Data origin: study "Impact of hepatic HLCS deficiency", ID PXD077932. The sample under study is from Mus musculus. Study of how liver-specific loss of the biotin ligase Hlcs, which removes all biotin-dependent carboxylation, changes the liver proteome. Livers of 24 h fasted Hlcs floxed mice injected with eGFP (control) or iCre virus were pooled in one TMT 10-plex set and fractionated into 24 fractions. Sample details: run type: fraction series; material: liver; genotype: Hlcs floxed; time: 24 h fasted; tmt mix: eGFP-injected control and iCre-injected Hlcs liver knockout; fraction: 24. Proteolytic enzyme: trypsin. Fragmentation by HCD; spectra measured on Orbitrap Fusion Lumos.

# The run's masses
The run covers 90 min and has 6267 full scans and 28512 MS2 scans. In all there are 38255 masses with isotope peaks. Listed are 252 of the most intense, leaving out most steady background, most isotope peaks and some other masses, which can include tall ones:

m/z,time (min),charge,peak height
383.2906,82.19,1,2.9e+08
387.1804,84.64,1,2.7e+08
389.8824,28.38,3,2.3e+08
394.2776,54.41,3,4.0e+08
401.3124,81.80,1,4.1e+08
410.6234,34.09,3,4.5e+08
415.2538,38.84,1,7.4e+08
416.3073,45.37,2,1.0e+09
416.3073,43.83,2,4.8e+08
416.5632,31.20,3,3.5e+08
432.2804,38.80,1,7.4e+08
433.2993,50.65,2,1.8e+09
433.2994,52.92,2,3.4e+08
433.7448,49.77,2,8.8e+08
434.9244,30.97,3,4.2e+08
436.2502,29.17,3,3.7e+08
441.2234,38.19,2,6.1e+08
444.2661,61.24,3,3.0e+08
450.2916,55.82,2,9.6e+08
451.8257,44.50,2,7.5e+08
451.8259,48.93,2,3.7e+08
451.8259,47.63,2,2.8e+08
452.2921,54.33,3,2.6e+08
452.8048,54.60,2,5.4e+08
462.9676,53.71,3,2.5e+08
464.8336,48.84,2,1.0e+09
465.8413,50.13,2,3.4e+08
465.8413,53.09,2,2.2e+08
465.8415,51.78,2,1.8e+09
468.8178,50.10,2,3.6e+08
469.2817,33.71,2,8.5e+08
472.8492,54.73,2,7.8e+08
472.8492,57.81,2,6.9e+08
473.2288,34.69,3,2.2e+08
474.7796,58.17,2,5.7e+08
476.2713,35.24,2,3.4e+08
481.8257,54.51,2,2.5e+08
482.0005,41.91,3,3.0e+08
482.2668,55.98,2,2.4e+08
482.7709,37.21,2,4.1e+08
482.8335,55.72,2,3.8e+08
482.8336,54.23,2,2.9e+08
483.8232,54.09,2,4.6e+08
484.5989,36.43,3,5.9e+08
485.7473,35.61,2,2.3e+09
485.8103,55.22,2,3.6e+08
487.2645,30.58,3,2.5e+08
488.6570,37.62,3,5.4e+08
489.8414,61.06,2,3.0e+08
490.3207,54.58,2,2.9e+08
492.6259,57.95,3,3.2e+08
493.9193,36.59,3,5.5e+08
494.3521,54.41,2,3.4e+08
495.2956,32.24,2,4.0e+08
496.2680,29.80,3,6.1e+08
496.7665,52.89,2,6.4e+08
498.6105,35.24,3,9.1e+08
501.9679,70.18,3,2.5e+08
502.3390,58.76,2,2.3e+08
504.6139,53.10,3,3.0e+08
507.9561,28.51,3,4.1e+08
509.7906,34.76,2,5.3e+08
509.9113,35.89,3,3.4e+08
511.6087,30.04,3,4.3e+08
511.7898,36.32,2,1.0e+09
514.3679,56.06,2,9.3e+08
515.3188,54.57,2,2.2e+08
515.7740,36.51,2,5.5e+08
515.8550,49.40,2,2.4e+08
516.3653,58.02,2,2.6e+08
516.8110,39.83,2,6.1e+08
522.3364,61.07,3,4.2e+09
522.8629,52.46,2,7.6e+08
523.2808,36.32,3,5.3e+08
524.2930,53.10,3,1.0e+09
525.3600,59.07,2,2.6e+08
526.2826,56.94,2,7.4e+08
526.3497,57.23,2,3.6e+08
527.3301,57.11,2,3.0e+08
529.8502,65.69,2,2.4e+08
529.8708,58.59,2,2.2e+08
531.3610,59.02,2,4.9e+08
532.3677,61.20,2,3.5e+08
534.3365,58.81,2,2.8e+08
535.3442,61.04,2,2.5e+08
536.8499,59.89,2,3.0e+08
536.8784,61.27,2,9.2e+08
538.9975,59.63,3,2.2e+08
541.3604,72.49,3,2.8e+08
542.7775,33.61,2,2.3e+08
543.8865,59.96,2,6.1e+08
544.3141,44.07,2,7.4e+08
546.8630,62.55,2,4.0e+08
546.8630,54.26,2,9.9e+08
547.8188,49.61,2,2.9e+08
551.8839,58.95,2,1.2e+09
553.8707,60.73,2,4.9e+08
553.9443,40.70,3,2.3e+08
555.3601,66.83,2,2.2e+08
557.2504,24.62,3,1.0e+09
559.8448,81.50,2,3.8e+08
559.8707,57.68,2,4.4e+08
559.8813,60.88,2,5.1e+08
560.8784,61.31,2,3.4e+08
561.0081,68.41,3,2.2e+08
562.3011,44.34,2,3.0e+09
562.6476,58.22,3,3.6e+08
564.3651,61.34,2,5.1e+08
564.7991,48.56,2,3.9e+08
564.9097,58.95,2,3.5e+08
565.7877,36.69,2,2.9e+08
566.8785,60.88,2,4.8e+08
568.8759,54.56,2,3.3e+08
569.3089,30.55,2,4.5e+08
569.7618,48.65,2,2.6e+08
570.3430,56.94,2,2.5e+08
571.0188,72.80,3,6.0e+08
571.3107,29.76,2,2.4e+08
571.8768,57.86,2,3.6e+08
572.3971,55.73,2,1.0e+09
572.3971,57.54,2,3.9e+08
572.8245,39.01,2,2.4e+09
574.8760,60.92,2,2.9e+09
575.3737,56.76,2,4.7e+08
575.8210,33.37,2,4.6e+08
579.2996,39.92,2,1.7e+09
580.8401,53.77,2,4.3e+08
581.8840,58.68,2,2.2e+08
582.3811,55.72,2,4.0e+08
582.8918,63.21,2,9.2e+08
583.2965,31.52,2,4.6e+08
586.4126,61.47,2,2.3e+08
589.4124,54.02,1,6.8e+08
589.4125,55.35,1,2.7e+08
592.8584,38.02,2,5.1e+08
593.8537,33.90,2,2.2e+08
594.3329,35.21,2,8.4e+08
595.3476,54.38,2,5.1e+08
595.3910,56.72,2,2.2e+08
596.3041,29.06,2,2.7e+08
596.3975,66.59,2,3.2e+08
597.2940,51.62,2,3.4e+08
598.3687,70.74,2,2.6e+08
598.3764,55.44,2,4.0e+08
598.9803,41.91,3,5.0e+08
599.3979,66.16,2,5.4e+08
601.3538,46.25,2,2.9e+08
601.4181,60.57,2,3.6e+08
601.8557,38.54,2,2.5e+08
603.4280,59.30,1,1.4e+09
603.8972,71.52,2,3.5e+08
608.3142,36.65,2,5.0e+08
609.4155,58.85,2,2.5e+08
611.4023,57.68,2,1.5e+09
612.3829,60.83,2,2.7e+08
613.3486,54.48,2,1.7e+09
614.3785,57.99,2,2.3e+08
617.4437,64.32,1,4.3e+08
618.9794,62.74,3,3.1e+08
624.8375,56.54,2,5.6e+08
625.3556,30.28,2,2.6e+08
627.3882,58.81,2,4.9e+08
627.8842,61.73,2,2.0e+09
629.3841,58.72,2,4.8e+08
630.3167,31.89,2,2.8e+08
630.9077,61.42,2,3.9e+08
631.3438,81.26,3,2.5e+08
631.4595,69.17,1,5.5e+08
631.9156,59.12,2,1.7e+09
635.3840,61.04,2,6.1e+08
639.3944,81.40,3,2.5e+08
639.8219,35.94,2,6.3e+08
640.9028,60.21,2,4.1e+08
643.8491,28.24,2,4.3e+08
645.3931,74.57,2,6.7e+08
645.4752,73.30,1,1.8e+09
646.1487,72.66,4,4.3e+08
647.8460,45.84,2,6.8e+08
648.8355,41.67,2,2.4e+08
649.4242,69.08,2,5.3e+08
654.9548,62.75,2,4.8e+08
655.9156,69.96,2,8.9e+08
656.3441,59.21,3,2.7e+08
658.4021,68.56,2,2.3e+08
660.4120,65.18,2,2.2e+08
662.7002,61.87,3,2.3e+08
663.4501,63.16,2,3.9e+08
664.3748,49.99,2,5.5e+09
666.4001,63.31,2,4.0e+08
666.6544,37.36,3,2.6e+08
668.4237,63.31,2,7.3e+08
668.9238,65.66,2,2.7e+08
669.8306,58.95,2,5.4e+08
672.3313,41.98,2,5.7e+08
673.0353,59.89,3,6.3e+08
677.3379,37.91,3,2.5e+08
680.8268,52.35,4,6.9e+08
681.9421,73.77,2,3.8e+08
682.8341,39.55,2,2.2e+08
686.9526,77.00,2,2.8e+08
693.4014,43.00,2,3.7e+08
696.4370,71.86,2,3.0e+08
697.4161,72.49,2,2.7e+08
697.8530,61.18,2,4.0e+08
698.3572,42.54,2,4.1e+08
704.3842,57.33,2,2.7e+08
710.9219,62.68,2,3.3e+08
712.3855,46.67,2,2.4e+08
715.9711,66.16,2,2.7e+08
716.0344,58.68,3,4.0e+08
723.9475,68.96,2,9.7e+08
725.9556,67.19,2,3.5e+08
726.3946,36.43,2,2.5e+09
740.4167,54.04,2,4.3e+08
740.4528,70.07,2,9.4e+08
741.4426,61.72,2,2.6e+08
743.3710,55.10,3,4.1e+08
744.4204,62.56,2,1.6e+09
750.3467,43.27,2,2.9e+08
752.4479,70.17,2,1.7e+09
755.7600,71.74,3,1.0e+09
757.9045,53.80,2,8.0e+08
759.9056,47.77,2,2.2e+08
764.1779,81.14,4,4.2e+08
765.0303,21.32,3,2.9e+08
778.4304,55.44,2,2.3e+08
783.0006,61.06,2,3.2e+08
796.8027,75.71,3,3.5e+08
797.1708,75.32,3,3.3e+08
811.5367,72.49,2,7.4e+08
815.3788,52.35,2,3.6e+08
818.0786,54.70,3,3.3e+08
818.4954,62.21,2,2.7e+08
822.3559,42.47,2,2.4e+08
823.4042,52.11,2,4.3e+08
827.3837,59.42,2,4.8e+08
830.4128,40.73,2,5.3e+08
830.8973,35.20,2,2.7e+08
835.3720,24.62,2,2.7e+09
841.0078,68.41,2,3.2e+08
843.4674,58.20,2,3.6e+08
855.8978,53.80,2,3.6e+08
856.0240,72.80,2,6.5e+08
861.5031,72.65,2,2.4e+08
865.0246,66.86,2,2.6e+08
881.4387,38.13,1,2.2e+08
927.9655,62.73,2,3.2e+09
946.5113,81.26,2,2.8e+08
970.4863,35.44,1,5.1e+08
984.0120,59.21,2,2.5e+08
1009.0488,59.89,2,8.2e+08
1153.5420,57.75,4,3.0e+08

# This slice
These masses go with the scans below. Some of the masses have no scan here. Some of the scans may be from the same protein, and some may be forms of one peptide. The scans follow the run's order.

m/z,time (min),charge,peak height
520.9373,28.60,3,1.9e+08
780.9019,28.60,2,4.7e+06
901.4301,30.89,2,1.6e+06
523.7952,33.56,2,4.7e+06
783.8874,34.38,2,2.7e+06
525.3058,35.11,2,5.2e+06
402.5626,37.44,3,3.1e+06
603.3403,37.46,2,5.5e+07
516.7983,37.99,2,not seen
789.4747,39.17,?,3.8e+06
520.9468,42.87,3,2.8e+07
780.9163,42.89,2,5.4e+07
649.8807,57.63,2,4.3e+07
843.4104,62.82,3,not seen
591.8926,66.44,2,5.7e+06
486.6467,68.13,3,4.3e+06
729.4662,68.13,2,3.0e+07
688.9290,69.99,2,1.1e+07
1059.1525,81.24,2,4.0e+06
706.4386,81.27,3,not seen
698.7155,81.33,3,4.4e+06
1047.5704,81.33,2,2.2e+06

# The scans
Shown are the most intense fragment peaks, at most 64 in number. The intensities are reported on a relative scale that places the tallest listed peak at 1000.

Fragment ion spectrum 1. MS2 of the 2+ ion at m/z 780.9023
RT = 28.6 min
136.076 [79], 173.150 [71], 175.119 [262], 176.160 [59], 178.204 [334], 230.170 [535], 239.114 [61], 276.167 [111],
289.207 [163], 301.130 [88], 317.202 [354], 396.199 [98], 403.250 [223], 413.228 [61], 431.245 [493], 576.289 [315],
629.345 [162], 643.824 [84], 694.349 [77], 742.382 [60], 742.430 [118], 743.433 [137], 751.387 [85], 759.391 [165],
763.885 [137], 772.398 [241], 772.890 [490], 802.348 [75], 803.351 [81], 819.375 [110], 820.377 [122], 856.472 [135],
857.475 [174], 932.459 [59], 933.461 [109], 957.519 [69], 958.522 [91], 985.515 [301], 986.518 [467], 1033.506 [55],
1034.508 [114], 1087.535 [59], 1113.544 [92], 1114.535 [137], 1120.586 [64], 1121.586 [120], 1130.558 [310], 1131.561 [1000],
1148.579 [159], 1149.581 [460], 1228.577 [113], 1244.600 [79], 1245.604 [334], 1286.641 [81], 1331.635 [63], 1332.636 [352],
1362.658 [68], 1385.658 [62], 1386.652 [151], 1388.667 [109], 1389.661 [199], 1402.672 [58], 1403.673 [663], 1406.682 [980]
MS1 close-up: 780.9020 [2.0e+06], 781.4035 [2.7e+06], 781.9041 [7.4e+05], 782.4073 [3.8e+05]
Likeliest peptide: (tmt)-SNPTLNEYHTR
Certainty: very strong, 99%
Other contenders: none
From: Apolipoprotein A-I (Apoa1, Q00623)
Annotated peaks: 175.119 -> y1; 276.167 -> y2; 413.228 -> y3; 576.289 -> y4; 819.375 -> y6; 932.459 -> y7; 1033.506 -> y8; 1130.558 -> y9; 1244.600 -> y10; 317.202 -> b1; 431.245 -> b2; 629.345 -> b4; 742.430 -> b5; 856.472 -> b6; 985.515 -> b7; 1148.579 -> b8; 396.199 -> y3-NH3; 802.348 -> y6-NH3; 1131.561 -> b8-NH3; 289.207 -> a1; 403.250 -> a2; 957.519 -> a7; 1120.586 -> a8; 136.076 -> immonium Y; 230.170 -> intact tag

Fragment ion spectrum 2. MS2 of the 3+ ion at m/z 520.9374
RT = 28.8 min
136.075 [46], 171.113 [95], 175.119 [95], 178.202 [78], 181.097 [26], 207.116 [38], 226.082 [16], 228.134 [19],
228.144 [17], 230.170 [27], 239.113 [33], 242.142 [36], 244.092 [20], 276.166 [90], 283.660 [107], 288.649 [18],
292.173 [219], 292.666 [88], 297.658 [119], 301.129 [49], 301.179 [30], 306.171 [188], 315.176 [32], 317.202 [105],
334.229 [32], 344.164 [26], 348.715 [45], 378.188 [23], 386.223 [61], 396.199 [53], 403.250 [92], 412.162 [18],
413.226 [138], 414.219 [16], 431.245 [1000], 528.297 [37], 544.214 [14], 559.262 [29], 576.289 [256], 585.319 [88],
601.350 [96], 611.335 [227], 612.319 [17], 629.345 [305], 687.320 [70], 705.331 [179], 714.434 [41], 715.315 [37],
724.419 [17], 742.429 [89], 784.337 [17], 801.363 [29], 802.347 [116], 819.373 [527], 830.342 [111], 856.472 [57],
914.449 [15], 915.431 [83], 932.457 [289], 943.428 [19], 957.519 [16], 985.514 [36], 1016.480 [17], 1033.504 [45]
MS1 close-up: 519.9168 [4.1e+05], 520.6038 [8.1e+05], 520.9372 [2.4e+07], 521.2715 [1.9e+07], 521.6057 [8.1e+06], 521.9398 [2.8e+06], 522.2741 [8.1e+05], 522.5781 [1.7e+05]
The same neutral mass as scan 1, in a different charge state and at about the same time. The peaks in common include that scan's b7, y1, y2, y3, y4, y6, y7 and y8.
Likeliest peptide: (tmt)-SNPTLNEYHTR
Certainty: very strong, 99%
Other contenders: none
From: Apolipoprotein A-I (Apoa1, Q00623)
Annotated peaks: 175.119 -> y1; 276.166 -> y2; 413.226 -> y3; 207.116 -> y3++; 576.289 -> y4; 288.649 -> y4++; 705.331 -> y5; 819.373 -> y6; 932.457 -> y7; 1033.504 -> y8; 317.202 -> b1; 431.245 -> b2; 528.297 -> b3; 629.345 -> b4; 742.429 -> b5; 856.472 -> b6; 985.514 -> b7; 396.199 -> y3-NH3; 559.262 -> y4-NH3; 687.320 -> y5-H2O; 344.164 -> y5-H2O++; 801.363 -> y6-H2O; 802.347 -> y6-NH3; 914.449 -> y7-H2O; 915.431 -> y7-NH3; 1016.480 -> y8-NH3; 414.219 -> b2-NH3; 611.335 -> b4-H2O; 612.319 -> b4-NH3; 724.419 -> b5-H2O; 403.250 -> a2; 601.350 -> a4; 714.434 -> a5; 957.519 -> a7; 226.082 -> internal NE-H2O; 228.134 -> internal LN; 239.113 -> internal HT; 244.092 -> internal NE; 301.129 -> internal YH; 544.214 -> internal NEYH; 136.075 -> immonium Y; 230.170 -> intact tag

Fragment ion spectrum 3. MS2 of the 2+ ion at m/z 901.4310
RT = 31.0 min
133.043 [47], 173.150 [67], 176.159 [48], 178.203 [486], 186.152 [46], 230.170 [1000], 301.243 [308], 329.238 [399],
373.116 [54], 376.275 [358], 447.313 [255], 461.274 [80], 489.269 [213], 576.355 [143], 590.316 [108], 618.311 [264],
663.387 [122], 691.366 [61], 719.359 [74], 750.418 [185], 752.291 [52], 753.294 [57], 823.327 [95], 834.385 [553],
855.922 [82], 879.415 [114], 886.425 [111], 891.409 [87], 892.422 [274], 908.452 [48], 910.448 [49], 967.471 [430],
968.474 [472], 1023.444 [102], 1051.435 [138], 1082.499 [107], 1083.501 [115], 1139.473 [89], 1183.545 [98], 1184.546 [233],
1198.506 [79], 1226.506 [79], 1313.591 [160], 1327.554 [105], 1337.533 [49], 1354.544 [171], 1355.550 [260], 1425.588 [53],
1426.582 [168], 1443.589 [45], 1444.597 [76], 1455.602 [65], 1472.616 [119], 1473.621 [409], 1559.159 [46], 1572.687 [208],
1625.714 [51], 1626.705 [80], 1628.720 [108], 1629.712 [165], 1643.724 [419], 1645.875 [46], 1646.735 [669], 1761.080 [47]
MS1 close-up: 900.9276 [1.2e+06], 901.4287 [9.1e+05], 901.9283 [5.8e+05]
Likeliest peptide: (tmt)-VC(cam)ETDGC(cam)SSEAK(tmt) picked at isotope +1
Certainty: strong, 90%
Other contenders: none
From: Methionine aminopeptidase 1 (Metap1, Q8BP48)
Annotated peaks: 376.275 -> y1; 447.313 -> y2; 576.355 -> y3; 663.387 -> y4; 750.418 -> y5; 910.448 -> y6; 967.471 -> y7; 1082.499 -> y8; 1183.545 -> y9; 1472.616 -> y11; 329.238 -> b1; 489.269 -> b2; 618.311 -> b3; 719.359 -> b4; 834.385 -> b5; 891.409 -> b6; 1051.435 -> b7; 1354.544 -> b10; 1425.588 -> b11; 1455.602 -> y11-NH3; 301.243 -> a1; 461.274 -> a2; 590.316 -> a3; 691.366 -> a4; 1023.444 -> a7; 892.422 -> p-NH3++; 133.043 -> immonium C(cam); 230.170 -> intact tag; 968.474 -> y7 M+1; 1083.501 -> y8 M+1; 1184.546 -> y9 M+1; 1355.550 -> b10 M+1; 1426.582 -> b11 M+1; 1473.621 -> y11 M+1

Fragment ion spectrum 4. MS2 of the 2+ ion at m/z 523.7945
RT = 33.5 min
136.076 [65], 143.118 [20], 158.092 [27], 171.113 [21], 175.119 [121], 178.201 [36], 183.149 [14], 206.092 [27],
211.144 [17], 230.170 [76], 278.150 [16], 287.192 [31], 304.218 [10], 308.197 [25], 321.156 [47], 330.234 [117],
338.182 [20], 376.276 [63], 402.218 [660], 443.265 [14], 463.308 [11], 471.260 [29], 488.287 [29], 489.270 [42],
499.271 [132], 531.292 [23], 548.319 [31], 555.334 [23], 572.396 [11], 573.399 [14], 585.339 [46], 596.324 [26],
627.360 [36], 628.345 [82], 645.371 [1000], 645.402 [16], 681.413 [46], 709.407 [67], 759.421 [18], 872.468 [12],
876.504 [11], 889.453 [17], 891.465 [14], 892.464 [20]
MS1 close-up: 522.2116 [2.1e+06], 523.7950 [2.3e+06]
Likeliest peptide: (tmt)-GDPPIYR
Certainty: very strong, 99%
Other contenders: none
From: Complement C5 (C5, P06684)
Annotated peaks: 175.119 -> y1; 338.182 -> y2; 548.319 -> y4; 645.371 -> y5; 287.192 -> b1; 402.218 -> b2; 499.271 -> b3; 596.324 -> b4; 709.407 -> b5; 872.468 -> b6; 158.092 -> y1-NH3; 321.156 -> y2-NH3; 531.292 -> y4-NH3; 628.345 -> y5-NH3; 681.413 -> a5; 183.149 -> internal PI-CO; 211.144 -> internal PI; 308.197 -> internal PPI; 471.260 -> internal PPIY; 136.076 -> immonium Y; 230.170 -> intact tag

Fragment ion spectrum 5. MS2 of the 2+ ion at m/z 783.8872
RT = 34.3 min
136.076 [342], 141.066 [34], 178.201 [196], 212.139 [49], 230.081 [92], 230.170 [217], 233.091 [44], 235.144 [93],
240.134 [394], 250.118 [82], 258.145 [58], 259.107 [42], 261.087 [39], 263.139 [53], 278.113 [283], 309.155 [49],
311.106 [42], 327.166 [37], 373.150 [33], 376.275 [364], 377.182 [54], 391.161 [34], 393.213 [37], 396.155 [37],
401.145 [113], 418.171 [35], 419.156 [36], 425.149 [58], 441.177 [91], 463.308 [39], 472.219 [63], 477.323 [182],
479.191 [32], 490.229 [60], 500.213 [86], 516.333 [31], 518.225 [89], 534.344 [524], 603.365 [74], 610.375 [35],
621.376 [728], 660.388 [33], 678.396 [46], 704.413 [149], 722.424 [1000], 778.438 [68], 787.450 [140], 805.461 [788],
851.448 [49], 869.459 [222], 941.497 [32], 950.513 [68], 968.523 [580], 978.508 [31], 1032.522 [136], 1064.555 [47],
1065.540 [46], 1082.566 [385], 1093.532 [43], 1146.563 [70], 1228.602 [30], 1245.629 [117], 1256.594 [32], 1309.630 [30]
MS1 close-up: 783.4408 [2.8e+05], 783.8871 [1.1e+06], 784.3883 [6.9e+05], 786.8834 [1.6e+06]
Likeliest peptide: GTVYNYM(ox)TSGTK(tmt)
Certainty: very strong, 99%
Other contenders: none
From: Complement C5 (C5, P06684)
Annotated peaks: 376.275 -> y1; 477.323 -> y2; 534.344 -> y3; 621.376 -> y4; 722.424 -> y5; 869.459 -> y6; 1032.522 -> y7; 1146.563 -> y8; 1309.630 -> y9; 258.145 -> b3; 516.333 -> y3-H2O; 603.365 -> y4-H2O; 704.413 -> y5-H2O; 805.461 -> y6-CH4SO; 851.448 -> y6-H2O; 968.523 -> y7-CH4SO; 1082.566 -> y8-CH4SO; 1245.629 -> y9-CH4SO; 141.066 -> b2-H2O; 240.134 -> b3-H2O; 518.225 -> b5-NH3; 235.144 -> internal VY-CO; 250.118 -> internal YN-CO; 263.139 -> internal VY; 278.113 -> internal YN; 311.106 -> internal YM(ox); 377.182 -> internal VYN; 425.149 -> internal NYM(ox); 441.177 -> internal YNY; 136.076 -> immonium Y; 230.170 -> intact tag

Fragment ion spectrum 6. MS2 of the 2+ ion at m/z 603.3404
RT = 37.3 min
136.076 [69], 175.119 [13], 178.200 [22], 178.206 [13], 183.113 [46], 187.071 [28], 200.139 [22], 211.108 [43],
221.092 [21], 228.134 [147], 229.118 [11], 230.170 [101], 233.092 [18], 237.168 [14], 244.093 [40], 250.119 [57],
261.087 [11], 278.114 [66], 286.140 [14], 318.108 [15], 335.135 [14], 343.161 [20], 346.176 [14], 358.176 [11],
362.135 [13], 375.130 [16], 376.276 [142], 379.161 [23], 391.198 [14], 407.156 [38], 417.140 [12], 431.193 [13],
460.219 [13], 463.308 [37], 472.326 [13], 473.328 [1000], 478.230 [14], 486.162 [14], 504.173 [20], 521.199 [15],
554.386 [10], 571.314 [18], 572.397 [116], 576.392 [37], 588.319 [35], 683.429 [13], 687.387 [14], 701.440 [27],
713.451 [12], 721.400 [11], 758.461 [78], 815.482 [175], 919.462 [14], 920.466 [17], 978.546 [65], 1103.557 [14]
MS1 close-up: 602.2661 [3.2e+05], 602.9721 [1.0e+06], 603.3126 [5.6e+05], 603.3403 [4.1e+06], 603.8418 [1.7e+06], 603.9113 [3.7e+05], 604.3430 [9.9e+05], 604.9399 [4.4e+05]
Likeliest peptide: INYGGEVPK(tmt)
Certainty: very strong, 99%
Other contenders: none
From: SEC14-like protein 4 (Sec14l4, Q8R0F9)
Annotated peaks: 376.276 -> y1; 473.328 -> y2; 572.397 -> y3; 701.440 -> y4; 758.461 -> y5; 815.482 -> y6; 978.546 -> y7; 228.134 -> b2; 391.198 -> b3; 554.386 -> y3-H2O; 683.429 -> y4-H2O; 211.108 -> b2-NH3; 431.193 -> b4-NH3; 200.139 -> a2; 187.071 -> internal GE; 221.092 -> internal YG; 229.118 -> internal EV; 244.093 -> internal GGE; 250.119 -> internal NY-CO; 278.114 -> internal NY; 286.140 -> internal GEV; 335.135 -> internal NYG; 343.161 -> internal GGEV; 407.156 -> internal YGGE; 136.076 -> immonium Y; 230.170 -> intact tag

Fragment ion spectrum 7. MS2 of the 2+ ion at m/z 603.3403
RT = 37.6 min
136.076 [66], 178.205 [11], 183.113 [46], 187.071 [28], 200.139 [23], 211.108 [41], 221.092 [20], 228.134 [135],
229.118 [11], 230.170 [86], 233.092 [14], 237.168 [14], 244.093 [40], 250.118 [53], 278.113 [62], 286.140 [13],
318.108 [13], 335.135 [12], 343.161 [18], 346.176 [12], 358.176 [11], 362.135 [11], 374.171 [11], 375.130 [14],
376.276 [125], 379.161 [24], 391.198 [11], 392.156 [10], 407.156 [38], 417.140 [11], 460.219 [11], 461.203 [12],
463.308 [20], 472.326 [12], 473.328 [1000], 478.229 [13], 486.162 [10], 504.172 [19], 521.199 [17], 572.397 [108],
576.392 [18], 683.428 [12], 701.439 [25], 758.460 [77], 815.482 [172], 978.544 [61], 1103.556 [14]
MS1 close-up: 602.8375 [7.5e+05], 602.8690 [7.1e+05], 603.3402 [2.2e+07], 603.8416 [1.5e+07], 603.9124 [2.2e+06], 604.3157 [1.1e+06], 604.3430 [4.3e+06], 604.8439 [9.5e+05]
The same precursor as scan 6 and at about the same time. Shared peaks include scan 6's b3, y1, y2, y3, y4, y5, y6 and y7.
Likeliest peptide: INYGGEVPK(tmt)
Certainty: very strong, 99%
Other contenders: none
From: SEC14-like protein 4 (Sec14l4, Q8R0F9)
Annotated peaks: 376.276 -> y1; 473.328 -> y2; 572.397 -> y3; 701.439 -> y4; 758.460 -> y5; 815.482 -> y6; 978.544 -> y7; 228.134 -> b2; 391.198 -> b3; 683.428 -> y4-H2O; 211.108 -> b2-NH3; 374.171 -> b3-NH3; 200.139 -> a2; 187.071 -> internal GE; 221.092 -> internal YG; 229.118 -> internal EV; 244.093 -> internal GGE; 250.118 -> internal NY-CO; 278.113 -> internal NY; 286.140 -> internal GEV; 335.135 -> internal NYG; 343.161 -> internal GGEV; 392.156 -> internal NYGG; 407.156 -> internal YGGE; 136.076 -> immonium Y; 230.170 -> intact tag

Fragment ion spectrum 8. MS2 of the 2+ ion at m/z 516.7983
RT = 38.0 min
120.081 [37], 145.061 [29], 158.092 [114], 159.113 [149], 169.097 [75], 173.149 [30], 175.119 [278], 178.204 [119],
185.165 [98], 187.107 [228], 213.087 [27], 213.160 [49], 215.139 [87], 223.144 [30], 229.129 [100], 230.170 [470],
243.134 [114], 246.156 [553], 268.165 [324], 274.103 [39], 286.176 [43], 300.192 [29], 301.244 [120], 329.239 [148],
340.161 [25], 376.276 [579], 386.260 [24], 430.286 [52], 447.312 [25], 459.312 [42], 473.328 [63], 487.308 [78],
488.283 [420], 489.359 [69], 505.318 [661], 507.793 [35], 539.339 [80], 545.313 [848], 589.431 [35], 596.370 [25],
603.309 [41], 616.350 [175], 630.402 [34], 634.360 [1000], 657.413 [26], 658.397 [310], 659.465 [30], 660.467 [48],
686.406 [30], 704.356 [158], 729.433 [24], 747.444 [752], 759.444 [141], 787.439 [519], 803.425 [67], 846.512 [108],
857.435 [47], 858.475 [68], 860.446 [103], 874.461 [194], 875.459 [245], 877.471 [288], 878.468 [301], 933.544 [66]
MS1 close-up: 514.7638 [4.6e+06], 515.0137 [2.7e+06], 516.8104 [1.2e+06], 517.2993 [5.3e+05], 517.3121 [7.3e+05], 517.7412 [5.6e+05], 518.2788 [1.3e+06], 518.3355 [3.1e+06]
Likeliest peptide: (tmt)-VTDLEAR
Certainty: very strong, 99%
Other contenders: none
From: Glycolipid transfer protein domain-containing protein 2 (Gltpd2, Q8K0R6)
Annotated peaks: 175.119 -> y1; 246.156 -> y2; 488.283 -> y4; 603.309 -> y5; 704.356 -> y6; 329.239 -> b1; 430.286 -> b2; 545.313 -> b3; 658.397 -> b4; 787.439 -> b5; 858.475 -> b6; 158.092 -> y1-NH3; 229.129 -> y2-NH3; 301.244 -> a1; 630.402 -> a4; 759.444 -> a5; 507.793 -> p-H2O++; 230.170 -> intact tag

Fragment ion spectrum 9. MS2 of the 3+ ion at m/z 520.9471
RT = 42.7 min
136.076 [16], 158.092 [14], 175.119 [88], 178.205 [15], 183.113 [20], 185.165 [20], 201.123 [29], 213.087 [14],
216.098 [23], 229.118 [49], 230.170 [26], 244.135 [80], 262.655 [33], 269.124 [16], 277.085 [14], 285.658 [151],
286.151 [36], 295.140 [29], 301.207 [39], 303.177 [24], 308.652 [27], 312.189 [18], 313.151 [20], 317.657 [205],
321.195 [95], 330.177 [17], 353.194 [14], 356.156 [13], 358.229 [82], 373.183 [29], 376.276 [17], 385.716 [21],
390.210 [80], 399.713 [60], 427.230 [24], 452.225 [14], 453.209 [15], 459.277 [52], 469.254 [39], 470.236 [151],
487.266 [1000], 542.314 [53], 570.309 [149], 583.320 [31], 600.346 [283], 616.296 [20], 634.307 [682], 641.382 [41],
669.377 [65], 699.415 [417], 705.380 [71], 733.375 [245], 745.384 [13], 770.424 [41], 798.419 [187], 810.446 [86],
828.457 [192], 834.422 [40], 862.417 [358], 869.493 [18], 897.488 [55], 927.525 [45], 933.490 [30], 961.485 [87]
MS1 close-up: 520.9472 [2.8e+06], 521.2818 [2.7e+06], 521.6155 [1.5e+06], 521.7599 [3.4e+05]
Likeliest peptide: (tmt)-AGEM(ox)VEVLPSQR
Certainty: very strong, 99%
Other contenders: none
From: SEC14-like protein 4 (Sec14l4, Q8R0F9)
Annotated peaks: 175.119 -> y1; 303.177 -> y2; 390.210 -> y3; 244.135 -> y4++; 600.346 -> y5; 699.415 -> y6; 828.457 -> y7; 927.525 -> y8; 301.207 -> b1; 358.229 -> b2; 634.307 -> b4; 733.375 -> b5; 862.417 -> b6; 961.485 -> b7; 158.092 -> y1-NH3; 286.151 -> y2-NH3; 373.183 -> y3-NH3; 469.254 -> y4-H2O; 470.236 -> y4-NH3; 583.320 -> y5-NH3; 810.446 -> y7-H2O; 570.309 -> b4-CH4SO; 616.296 -> b4-H2O; 669.377 -> b5-CH4SO; 798.419 -> b6-CH4SO; 897.488 -> b7-CH4SO; 459.277 -> a3; 705.380 -> a5; 834.422 -> a6; 933.490 -> a7; 201.123 -> internal VE-CO; 216.098 -> internal SQ; 229.118 -> internal VE; 277.085 -> internal EM(ox); 295.140 -> internal PSQ-H2O; 313.151 -> internal PSQ; 230.170 -> intact tag

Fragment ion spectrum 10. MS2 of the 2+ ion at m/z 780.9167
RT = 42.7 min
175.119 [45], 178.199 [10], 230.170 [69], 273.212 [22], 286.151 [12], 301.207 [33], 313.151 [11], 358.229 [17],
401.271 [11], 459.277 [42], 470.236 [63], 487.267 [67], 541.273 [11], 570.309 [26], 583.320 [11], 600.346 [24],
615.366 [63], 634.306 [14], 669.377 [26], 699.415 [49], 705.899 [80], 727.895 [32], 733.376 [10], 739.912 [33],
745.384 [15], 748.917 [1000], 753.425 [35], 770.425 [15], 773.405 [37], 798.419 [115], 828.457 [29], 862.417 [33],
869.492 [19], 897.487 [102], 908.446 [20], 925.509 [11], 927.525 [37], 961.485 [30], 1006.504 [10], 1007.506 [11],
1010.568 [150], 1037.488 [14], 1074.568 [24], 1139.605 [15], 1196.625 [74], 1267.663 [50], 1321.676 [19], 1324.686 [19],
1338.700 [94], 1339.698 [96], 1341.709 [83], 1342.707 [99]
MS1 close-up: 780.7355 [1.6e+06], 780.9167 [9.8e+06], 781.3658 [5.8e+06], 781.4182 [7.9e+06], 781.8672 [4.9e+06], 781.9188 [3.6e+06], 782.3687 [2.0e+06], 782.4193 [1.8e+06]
The same neutral mass as scan 9, in a different charge state and at about the same time. Shared peaks include scan 9's b5, b6, b7, y1, y5, y6, y7 and y8.
Likeliest peptide: (tmt)-AGEM(ox)VEVLPSQR
Certainty: very strong, 99%
Other contenders: none
From: SEC14-like protein 4 (Sec14l4, Q8R0F9)
Annotated peaks: 175.119 -> y1; 600.346 -> y5; 699.415 -> y6; 828.457 -> y7; 927.525 -> y8; 301.207 -> b1; 358.229 -> b2; 487.267 -> b3; 634.306 -> b4; 733.376 -> b5; 862.417 -> b6; 961.485 -> b7; 1074.568 -> b8; 286.151 -> y2-NH3; 470.236 -> y4-NH3; 583.320 -> y5-NH3; 1010.568 -> y9-CH4SO; 1139.605 -> y10-CH4SO; 1196.625 -> y11-CH4SO; 570.309 -> b4-CH4SO; 669.377 -> b5-CH4SO; 798.419 -> b6-CH4SO; 897.487 -> b7-CH4SO; 273.212 -> a1; 459.277 -> a3; 748.917 -> p-CH4SO++; 230.170 -> intact tag

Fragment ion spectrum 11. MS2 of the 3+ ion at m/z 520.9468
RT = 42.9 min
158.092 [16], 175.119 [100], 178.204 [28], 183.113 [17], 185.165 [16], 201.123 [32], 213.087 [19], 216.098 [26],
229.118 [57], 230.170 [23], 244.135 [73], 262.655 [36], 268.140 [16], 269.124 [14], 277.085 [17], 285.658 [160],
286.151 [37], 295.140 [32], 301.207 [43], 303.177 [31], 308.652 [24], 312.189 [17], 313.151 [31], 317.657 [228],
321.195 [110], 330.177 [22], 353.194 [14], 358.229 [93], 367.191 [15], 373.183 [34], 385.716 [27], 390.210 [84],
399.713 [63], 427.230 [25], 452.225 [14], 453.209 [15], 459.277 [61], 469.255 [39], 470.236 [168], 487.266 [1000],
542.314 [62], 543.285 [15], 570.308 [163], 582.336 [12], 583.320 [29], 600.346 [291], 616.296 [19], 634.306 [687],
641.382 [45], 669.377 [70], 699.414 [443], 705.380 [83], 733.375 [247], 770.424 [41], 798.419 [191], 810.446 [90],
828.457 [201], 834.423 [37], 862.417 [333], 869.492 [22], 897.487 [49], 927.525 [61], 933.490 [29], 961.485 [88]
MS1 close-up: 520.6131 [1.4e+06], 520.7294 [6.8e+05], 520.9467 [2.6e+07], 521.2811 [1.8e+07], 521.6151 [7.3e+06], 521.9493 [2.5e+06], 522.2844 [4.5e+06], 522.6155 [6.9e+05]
The same neutral mass as scan 10, in a different charge state and at about the same time. The peaks in common include scan 10's b5, b6, b7, y1, y5, y6, y7 and y8.
Likeliest peptide: (tmt)-AGEM(ox)VEVLPSQR
Certainty: very strong, 99%
Other contenders: none
From: SEC14-like protein 4 (Sec14l4, Q8R0F9)
Annotated peaks: 175.119 -> y1; 303.177 -> y2; 390.210 -> y3; 244.135 -> y4++; 600.346 -> y5; 699.414 -> y6; 828.457 -> y7; 927.525 -> y8; 301.207 -> b1; 358.229 -> b2; 487.266 -> b3; 634.306 -> b4; 733.375 -> b5; 862.417 -> b6; 961.485 -> b7; 158.092 -> y1-NH3; 286.151 -> y2-NH3; 373.183 -> y3-NH3; 470.236 -> y4-NH3; 582.336 -> y5-H2O; 583.320 -> y5-NH3; 810.446 -> y7-H2O; 469.255 -> b3-H2O; 570.308 -> b4-CH4SO; 616.296 -> b4-H2O; 669.377 -> b5-CH4SO; 798.419 -> b6-CH4SO; 897.487 -> b7-CH4SO; 459.277 -> a3; 705.380 -> a5; 834.423 -> a6; 933.490 -> a7; 201.123 -> internal VE-CO; 216.098 -> internal SQ; 229.118 -> internal VE; 277.085 -> internal EM(ox); 295.140 -> internal PSQ-H2O; 313.151 -> internal PSQ; 230.170 -> intact tag

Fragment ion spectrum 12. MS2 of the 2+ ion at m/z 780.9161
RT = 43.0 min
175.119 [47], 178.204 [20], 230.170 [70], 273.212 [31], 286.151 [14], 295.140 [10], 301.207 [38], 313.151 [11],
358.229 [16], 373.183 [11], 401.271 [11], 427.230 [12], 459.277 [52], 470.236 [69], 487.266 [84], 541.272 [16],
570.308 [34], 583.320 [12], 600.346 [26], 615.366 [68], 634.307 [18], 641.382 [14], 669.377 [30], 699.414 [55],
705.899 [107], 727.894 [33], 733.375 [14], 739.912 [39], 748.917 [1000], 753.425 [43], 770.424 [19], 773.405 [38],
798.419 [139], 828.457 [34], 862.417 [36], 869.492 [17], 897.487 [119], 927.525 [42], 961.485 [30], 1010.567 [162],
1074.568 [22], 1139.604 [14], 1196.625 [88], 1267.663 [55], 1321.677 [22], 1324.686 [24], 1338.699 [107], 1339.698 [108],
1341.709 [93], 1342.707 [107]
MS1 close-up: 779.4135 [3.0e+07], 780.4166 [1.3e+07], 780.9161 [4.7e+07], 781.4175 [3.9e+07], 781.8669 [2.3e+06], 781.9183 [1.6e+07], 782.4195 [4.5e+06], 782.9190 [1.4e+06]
The same neutral mass as scan 11, at another charge and at about the same time. Shared peaks include scan 11's b5, b6, b7, y1, y5, y6, y7 and y8.
Likeliest peptide: (tmt)-AGEM(ox)VEVLPSQR
Certainty: very strong, 99%
Other contenders: none
From: SEC14-like protein 4 (Sec14l4, Q8R0F9)
Annotated peaks: 175.119 -> y1; 600.346 -> y5; 699.414 -> y6; 828.457 -> y7; 927.525 -> y8; 301.207 -> b1; 358.229 -> b2; 487.266 -> b3; 634.307 -> b4; 733.375 -> b5; 862.417 -> b6; 961.485 -> b7; 1074.568 -> b8; 286.151 -> y2-NH3; 373.183 -> y3-NH3; 470.236 -> y4-NH3; 583.320 -> y5-NH3; 1010.567 -> y9-CH4SO; 1139.604 -> y10-CH4SO; 1196.625 -> y11-CH4SO; 570.308 -> b4-CH4SO; 669.377 -> b5-CH4SO; 798.419 -> b6-CH4SO; 897.487 -> b7-CH4SO; 273.212 -> a1; 459.277 -> a3; 748.917 -> p-CH4SO++; 230.170 -> intact tag

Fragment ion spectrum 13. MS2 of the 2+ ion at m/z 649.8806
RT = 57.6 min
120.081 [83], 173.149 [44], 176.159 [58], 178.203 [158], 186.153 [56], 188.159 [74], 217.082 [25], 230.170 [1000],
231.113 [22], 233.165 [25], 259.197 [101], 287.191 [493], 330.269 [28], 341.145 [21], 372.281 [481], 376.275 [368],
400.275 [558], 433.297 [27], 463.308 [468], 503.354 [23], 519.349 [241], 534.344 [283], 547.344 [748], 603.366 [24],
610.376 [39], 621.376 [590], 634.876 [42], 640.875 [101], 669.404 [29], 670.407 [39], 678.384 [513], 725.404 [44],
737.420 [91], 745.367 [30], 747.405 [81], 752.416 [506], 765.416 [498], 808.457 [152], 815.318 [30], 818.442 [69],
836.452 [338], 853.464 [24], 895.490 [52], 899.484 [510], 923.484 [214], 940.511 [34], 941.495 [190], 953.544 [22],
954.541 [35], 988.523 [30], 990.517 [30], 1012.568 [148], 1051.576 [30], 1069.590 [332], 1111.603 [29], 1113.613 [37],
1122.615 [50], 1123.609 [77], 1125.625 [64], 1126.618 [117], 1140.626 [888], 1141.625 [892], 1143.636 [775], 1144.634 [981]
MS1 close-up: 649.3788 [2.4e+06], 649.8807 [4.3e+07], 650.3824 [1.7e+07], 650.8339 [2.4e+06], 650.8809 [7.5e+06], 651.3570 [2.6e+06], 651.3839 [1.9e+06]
Likeliest peptide: (tmt)-GLFMSASK(tmt)
Certainty: very strong, 99%
Other contenders: none
From: SEC14-like protein 4 (Sec14l4, Q8R0F9)
Annotated peaks: 376.275 -> y1; 463.308 -> y2; 534.344 -> y3; 621.376 -> y4; 752.416 -> y5; 899.484 -> y6; 1012.568 -> y7; 287.191 -> b1; 400.275 -> b2; 547.344 -> b3; 678.384 -> b4; 765.416 -> b5; 836.452 -> b6; 923.484 -> b7; 603.366 -> y4-H2O; 747.405 -> b5-H2O; 818.442 -> b6-H2O; 259.197 -> a1; 372.281 -> a2; 519.349 -> a3; 737.420 -> a5; 808.457 -> a6; 895.490 -> a7; 640.875 -> p-H2O++; 120.081 -> immonium F; 230.170 -> intact tag

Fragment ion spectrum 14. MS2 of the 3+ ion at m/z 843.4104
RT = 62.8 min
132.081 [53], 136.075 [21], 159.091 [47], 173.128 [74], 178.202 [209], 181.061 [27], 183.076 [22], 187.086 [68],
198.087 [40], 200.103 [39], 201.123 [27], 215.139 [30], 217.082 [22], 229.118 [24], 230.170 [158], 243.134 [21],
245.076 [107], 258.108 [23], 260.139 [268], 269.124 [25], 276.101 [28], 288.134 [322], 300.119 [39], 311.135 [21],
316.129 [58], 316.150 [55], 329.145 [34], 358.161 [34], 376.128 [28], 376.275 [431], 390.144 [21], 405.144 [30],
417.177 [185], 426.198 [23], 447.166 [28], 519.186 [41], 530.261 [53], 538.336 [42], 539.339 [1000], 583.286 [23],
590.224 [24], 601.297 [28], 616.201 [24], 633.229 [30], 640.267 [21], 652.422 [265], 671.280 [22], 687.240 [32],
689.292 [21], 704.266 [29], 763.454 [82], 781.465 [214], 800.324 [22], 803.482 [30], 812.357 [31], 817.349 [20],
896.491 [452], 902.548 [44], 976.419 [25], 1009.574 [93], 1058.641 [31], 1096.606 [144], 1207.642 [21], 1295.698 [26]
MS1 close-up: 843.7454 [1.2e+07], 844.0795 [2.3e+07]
Likeliest peptide: TWELANNM(ox)QEAQSIDEIYK(tmt)
Certainty: very strong, 99%
Other contenders: none
From: COP9 signalosome complex subunit 5 (Cops5, O35864)
Annotated peaks: 376.275 -> y1; 539.339 -> y2; 652.422 -> y3; 781.465 -> y4; 896.491 -> y5; 1009.574 -> y6; 1096.606 -> y7; 1295.698 -> y9; 288.134 -> b2; 417.177 -> b3; 530.261 -> b4; 601.297 -> b5; 976.419 -> b8; 763.454 -> y4-H2O; 1207.642 -> y8-NH3; 583.286 -> b5-H2O; 812.357 -> b7-NH3; 260.139 -> a2; 173.128 -> internal SI-CO; 200.103 -> internal AQ; 201.123 -> internal SI; 215.139 -> internal EL-CO; 217.082 -> internal DE-CO; 229.118 -> internal ID; 243.134 -> internal EL; 245.076 -> internal DE; 258.108 -> internal QE; 276.101 -> internal M(ox)Q; 311.135 -> internal QEA-H2O; 316.129 -> internal WE; 316.150 -> internal SID; 329.145 -> internal QEA; 358.161 -> internal IDE; 376.128 -> internal NNM(ox); 390.144 -> internal NM(ox)Q; 405.144 -> internal M(ox)QE; 447.166 -> internal ANNM(ox); 519.186 -> internal NM(ox)QE; 136.075 -> immonium Y; 159.091 -> immonium W; 230.170 -> intact tag

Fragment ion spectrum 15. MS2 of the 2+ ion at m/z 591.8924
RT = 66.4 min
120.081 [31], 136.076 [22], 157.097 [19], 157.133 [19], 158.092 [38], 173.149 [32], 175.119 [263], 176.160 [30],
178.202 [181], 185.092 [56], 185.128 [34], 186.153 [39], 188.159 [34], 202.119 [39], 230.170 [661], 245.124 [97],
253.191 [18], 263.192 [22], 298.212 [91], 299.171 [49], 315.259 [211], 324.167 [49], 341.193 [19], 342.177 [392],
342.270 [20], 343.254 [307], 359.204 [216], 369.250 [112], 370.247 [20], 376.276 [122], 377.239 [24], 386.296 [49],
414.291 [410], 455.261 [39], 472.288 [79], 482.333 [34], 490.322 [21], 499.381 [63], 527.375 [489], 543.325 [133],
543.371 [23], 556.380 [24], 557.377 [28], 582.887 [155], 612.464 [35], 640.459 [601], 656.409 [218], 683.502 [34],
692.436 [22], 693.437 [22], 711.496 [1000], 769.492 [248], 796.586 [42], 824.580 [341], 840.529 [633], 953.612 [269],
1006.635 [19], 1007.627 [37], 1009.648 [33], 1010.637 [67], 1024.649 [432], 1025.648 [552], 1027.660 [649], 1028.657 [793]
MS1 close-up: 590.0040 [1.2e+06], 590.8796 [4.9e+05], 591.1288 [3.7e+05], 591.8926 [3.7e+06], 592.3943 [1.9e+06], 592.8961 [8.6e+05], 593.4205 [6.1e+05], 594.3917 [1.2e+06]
Likeliest peptide: (tmt)-LAILALPSR
Certainty: very strong, 99%
Other contenders: none
From: Glycolipid transfer protein domain-containing protein 2 (Gltpd2, Q8K0R6)
Annotated peaks: 175.119 -> y1; 359.204 -> y3; 472.288 -> y4; 543.325 -> y5; 656.409 -> y6; 769.492 -> y7; 840.529 -> y8; 343.254 -> b1; 414.291 -> b2; 527.375 -> b3; 640.459 -> b4; 711.496 -> b5; 824.580 -> b6; 158.092 -> y1-NH3; 245.124 -> y2-NH3; 341.193 -> y3-H2O; 342.177 -> y3-NH3; 455.261 -> y4-NH3; 315.259 -> a1; 386.296 -> a2; 499.381 -> a3; 612.464 -> a4; 683.502 -> a5; 796.586 -> a6; 582.887 -> p-H2O++; 157.097 -> internal PS-CO; 157.133 -> internal AI-CO; 185.092 -> internal PS; 185.128 -> internal AI; 298.212 -> internal AIL; 369.250 -> internal AILA; 230.170 -> intact tag

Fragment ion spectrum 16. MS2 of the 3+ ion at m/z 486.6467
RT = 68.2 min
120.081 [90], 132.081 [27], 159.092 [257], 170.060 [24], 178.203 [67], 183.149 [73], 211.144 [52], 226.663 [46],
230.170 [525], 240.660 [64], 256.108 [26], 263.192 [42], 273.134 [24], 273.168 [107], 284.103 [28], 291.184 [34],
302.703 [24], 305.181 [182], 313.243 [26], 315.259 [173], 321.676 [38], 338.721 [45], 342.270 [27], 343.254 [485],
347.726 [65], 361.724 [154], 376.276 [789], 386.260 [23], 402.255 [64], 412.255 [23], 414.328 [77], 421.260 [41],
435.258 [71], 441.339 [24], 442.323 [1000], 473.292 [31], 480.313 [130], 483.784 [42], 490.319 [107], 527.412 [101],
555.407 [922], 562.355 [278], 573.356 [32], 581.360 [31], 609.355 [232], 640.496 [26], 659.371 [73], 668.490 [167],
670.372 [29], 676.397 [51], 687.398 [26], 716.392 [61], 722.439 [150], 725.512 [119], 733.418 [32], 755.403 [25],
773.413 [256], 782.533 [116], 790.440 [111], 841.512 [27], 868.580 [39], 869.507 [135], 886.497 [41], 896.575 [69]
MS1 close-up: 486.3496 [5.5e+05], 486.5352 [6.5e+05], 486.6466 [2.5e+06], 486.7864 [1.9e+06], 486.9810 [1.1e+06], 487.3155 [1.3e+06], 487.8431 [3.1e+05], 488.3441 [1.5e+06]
Likeliest peptide: (tmt)-IVILGGNWK(tmt)
Certainty: very strong, 99%
Other contenders: none
From: SEC14-like protein 4 (Sec14l4, Q8R0F9)
Annotated peaks: 376.276 -> y1; 562.355 -> y2; 676.397 -> y3; 733.418 -> y4; 790.440 -> y5; 343.254 -> b1; 442.323 -> b2; 555.407 -> b3; 668.490 -> b4; 725.512 -> b5; 782.533 -> b6; 896.575 -> b7; 273.168 -> y2-NH3++; 659.371 -> y3-NH3; 716.392 -> y4-NH3; 773.413 -> y5-NH3; 886.497 -> y6-NH3; 315.259 -> a1; 414.328 -> a2; 527.412 -> a3; 640.496 -> a4; 868.580 -> a7; 159.092 -> immonium W; 230.170 -> intact tag

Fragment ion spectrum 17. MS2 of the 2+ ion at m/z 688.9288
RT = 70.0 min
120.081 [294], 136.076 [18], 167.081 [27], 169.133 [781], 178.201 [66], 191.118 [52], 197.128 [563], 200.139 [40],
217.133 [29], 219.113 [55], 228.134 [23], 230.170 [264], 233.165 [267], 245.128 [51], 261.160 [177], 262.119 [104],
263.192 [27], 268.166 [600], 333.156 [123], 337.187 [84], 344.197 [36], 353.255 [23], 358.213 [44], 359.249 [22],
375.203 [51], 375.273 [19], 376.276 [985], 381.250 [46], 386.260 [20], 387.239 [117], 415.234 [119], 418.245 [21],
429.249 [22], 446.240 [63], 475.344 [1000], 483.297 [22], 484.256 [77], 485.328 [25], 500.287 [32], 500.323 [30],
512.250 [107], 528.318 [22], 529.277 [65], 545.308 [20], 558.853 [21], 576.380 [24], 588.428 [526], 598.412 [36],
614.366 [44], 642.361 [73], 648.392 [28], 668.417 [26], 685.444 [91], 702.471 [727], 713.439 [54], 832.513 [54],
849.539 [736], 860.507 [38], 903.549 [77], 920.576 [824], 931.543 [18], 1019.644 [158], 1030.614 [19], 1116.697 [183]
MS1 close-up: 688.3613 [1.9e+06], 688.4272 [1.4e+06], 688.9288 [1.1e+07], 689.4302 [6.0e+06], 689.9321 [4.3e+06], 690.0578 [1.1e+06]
Likeliest peptide: LFPVAFNLVK(tmt)
Certainty: very strong, 99%
Other contenders: none
From: SEC14-like protein 4 (Sec14l4, Q8R0F9)
Annotated peaks: 376.276 -> y1; 475.344 -> y2; 588.428 -> y3; 702.471 -> y4; 849.539 -> y5; 920.576 -> y6; 1019.644 -> y7; 1116.697 -> y8; 558.853 -> y8++; 261.160 -> b2; 358.213 -> b3; 528.318 -> b5; 359.249 -> y1-NH3; 685.444 -> y4-NH3; 832.513 -> y5-NH3; 903.549 -> y6-NH3; 233.165 -> a2; 500.323 -> a5; 169.133 -> internal PV-CO; 191.118 -> internal AF-CO; 197.128 -> internal PV; 200.139 -> internal NL-CO; 217.133 -> internal FP-CO; 219.113 -> internal AF; 228.134 -> internal NL; 245.128 -> internal FP; 262.119 -> internal FN; 268.166 -> internal PVA; 333.156 -> internal AFN; 344.197 -> internal FPV; 375.203 -> internal FNL; 415.234 -> internal FPVA; 446.240 -> internal AFNL; 529.277 -> internal PVAFN; 642.361 -> internal PVAFNL; 120.081 -> immonium F; 230.170 -> intact tag

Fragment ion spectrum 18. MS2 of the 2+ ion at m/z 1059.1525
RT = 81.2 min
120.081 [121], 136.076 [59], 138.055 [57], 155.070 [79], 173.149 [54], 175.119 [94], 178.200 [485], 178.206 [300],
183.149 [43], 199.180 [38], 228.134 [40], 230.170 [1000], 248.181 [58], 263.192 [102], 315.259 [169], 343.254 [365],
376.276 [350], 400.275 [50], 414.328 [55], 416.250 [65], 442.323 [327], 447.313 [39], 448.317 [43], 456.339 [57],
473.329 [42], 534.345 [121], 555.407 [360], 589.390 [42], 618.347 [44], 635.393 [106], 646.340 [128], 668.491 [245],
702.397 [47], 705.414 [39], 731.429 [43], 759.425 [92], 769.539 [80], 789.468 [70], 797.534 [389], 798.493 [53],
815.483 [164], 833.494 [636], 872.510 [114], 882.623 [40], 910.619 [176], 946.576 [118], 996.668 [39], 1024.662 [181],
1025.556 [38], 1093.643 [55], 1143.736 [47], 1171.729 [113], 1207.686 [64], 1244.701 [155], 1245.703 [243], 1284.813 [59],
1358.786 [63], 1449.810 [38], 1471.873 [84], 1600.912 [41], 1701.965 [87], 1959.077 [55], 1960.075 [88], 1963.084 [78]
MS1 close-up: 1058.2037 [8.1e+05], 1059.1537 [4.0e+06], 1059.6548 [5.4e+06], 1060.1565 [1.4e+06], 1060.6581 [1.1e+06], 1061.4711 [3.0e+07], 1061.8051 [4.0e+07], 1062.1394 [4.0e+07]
Likeliest peptide: (tmt)-LVLLELNFLPTTGTK(tmt)
Certainty: very strong, 99%
Other contenders: none
From: 26S proteasome non-ATPase regulatory subunit 8 (Psmd8, Q9CX56)
Annotated peaks: 376.276 -> y1; 534.345 -> y3; 635.393 -> y4; 833.494 -> y6; 946.576 -> y7; 1093.643 -> y8; 1207.686 -> y9; 1449.810 -> y11; 343.254 -> b1; 442.323 -> b2; 555.407 -> b3; 668.491 -> b4; 797.534 -> b5; 910.619 -> b6; 1024.662 -> b7; 1171.729 -> b8; 1284.813 -> b9; 815.483 -> y6-H2O; 315.259 -> a1; 414.328 -> a2; 769.539 -> a5; 882.623 -> a6; 996.668 -> a7; 1143.736 -> a8; 228.134 -> internal LN; 120.081 -> immonium F; 230.170 -> intact tag

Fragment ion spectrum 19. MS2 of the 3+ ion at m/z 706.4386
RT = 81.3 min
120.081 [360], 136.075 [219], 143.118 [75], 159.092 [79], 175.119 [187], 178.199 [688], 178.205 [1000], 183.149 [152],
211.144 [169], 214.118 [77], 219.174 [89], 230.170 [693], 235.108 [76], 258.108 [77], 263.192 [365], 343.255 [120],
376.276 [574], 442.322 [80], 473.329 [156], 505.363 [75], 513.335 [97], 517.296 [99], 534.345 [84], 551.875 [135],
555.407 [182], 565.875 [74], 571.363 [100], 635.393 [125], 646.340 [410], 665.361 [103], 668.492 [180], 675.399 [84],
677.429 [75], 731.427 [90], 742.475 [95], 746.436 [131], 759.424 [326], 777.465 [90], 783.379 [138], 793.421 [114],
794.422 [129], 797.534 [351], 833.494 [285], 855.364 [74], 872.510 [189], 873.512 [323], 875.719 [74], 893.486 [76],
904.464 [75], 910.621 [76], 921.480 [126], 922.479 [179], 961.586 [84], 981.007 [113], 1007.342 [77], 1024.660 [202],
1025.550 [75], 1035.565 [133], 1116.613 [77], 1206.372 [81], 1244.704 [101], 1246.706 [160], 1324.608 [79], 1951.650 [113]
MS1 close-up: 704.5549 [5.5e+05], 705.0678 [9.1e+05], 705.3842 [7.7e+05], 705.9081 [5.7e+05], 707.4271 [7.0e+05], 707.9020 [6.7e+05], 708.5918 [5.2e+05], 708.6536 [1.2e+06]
Same neutral mass as scan 18, in a different charge state and at about the same time. The peaks in common include scan 18's b4, b5, b6, b7, y1, y3, y4 and y6.
Likeliest peptide: (tmt)-LVLLELNFLPTTGTK(tmt)
Certainty: very strong, 99%
Other contenders: none
From: 26S proteasome non-ATPase regulatory subunit 8 (Psmd8, Q9CX56)
Annotated peaks: 376.276 -> y1; 534.345 -> y3; 635.393 -> y4; 833.494 -> y6; 343.255 -> b1; 442.322 -> b2; 555.407 -> b3; 668.492 -> b4; 797.534 -> b5; 910.621 -> b6; 1024.660 -> b7; 120.081 -> immonium F; 230.170 -> intact tag

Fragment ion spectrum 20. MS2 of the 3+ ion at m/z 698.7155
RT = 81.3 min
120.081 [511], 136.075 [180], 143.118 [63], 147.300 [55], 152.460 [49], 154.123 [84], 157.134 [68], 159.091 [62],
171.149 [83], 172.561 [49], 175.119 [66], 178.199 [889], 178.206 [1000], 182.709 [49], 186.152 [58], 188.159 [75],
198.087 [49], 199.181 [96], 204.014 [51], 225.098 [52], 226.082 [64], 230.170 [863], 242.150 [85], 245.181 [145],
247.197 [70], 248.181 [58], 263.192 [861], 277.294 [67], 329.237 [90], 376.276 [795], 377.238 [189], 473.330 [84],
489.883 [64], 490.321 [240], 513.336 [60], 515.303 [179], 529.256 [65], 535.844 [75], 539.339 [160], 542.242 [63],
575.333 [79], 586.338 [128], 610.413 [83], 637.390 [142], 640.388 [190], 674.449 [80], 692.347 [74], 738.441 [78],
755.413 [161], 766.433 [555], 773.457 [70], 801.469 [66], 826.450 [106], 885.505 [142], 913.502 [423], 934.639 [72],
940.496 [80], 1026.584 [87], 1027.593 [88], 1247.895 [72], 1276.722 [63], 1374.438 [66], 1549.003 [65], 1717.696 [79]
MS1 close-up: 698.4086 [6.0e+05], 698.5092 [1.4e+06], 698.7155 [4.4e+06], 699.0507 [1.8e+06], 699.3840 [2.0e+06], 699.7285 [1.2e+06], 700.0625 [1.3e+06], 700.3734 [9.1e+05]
Likeliest peptide: (tmt)-FIFEFIQNADTYK(tmt)
Certainty: very strong, 99%
Other contenders: none
From: N-fatty-acyl-amino acid synthase/hydrolase PM20D1 (Pm20d1, Q8C165)
Annotated peaks: 376.276 -> y1; 539.339 -> y2; 640.388 -> y3; 755.413 -> y4; 826.450 -> y5; 940.496 -> y6; 377.238 -> b1; 490.321 -> b2; 637.390 -> b3; 766.433 -> b4; 913.502 -> b5; 1026.584 -> b6; 738.441 -> a4; 885.505 -> a5; 120.081 -> immonium F; 136.075 -> immonium Y; 230.170 -> intact tag; 1027.593 -> b6 M+1

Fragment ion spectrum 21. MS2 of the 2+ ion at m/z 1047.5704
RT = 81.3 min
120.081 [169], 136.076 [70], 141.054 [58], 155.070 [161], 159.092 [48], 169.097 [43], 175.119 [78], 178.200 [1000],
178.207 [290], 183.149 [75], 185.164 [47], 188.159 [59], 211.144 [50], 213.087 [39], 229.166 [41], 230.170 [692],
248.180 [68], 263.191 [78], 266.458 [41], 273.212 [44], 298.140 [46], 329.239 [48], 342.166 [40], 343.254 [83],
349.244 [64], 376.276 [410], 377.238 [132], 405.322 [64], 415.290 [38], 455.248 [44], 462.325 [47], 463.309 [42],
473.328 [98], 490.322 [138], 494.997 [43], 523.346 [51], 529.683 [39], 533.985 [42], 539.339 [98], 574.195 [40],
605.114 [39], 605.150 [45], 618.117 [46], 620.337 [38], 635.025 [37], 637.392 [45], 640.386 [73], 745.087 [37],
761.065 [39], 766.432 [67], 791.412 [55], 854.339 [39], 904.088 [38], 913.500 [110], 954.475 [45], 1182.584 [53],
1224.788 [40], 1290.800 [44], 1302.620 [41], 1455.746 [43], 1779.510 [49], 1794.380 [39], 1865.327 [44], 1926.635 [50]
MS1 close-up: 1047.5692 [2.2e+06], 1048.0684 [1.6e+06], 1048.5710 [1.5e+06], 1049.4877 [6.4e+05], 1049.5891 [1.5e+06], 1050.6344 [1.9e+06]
Same neutral mass as scan 20, in a different charge state and at about the same time. Recurring here: that scan's b1, b2, b3, b4, b5, y1, y2 and y3.
Likeliest peptide: (tmt)-FIFEFIQNADTYK(tmt)
Certainty: very strong, 99%
Other contenders: none
From: N-fatty-acyl-amino acid synthase/hydrolase PM20D1 (Pm20d1, Q8C165)
Annotated peaks: 376.276 -> y1; 539.339 -> y2; 640.386 -> y3; 377.238 -> b1; 490.322 -> b2; 637.392 -> b3; 766.432 -> b4; 913.500 -> b5; 349.244 -> a1; 462.325 -> a2; 120.081 -> immonium F; 136.076 -> immonium Y; 230.170 -> intact tag

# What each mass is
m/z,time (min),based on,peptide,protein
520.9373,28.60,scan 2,(tmt)-SNPTLNEYHTR,Apoa1
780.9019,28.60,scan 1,(tmt)-SNPTLNEYHTR,Apoa1
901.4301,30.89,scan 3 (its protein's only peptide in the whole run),(tmt)-VC(cam)ETDGC(cam)SSEAK(tmt) picked at isotope +1,Metap1 (rests on one peptide)
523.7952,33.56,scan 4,(tmt)-GDPPIYR,C5
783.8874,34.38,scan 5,GTVYNYM(ox)TSGTK(tmt),C5
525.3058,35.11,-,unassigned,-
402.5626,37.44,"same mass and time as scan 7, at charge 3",INYGGEVPK(tmt),Sec14l4
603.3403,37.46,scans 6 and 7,INYGGEVPK(tmt),Sec14l4
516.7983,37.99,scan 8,(tmt)-VTDLEAR,Gltpd2
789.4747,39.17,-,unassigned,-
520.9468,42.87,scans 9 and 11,(tmt)-AGEM(ox)VEVLPSQR,Sec14l4
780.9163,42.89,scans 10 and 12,(tmt)-AGEM(ox)VEVLPSQR,Sec14l4
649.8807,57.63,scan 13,(tmt)-GLFMSASK(tmt),Sec14l4
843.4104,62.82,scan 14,TWELANNM(ox)QEAQSIDEIYK(tmt),Cops5
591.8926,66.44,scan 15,(tmt)-LAILALPSR,Gltpd2
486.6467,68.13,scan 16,(tmt)-IVILGGNWK(tmt),Sec14l4
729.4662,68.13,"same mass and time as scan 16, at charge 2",(tmt)-IVILGGNWK(tmt),Sec14l4
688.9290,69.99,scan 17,LFPVAFNLVK(tmt),Sec14l4
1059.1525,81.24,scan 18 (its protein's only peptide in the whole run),(tmt)-LVLLELNFLPTTGTK(tmt),Psmd8 (rests on one peptide)
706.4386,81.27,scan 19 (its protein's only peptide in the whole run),(tmt)-LVLLELNFLPTTGTK(tmt),Psmd8 (rests on one peptide)
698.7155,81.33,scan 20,(tmt)-FIFEFIQNADTYK(tmt),Pm20d1
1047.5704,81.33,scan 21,(tmt)-FIFEFIQNADTYK(tmt),Pm20d1

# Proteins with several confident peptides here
- Scans 4 and 5: 2 peptides of Complement C5 (C5, P06684). These scans cover residues 847-858 and 1224-1230 of its 1680 residues.
- Scans 6, 7, 9, 10, 11, 12, 13, 16 and 17: 5 peptides of SEC14-like protein 4 (Sec14l4, Q8R0F9). These scans cover residues 110-117, 197-206, 217-225, 258-266 and 330-341 of its 403 residues.
- Scans 8 and 15: 2 peptides of Glycolipid transfer protein domain-containing protein 2 (Gltpd2, Q8K0R6). These scans cover residues 163-169 and 266-274 of its 321 residues.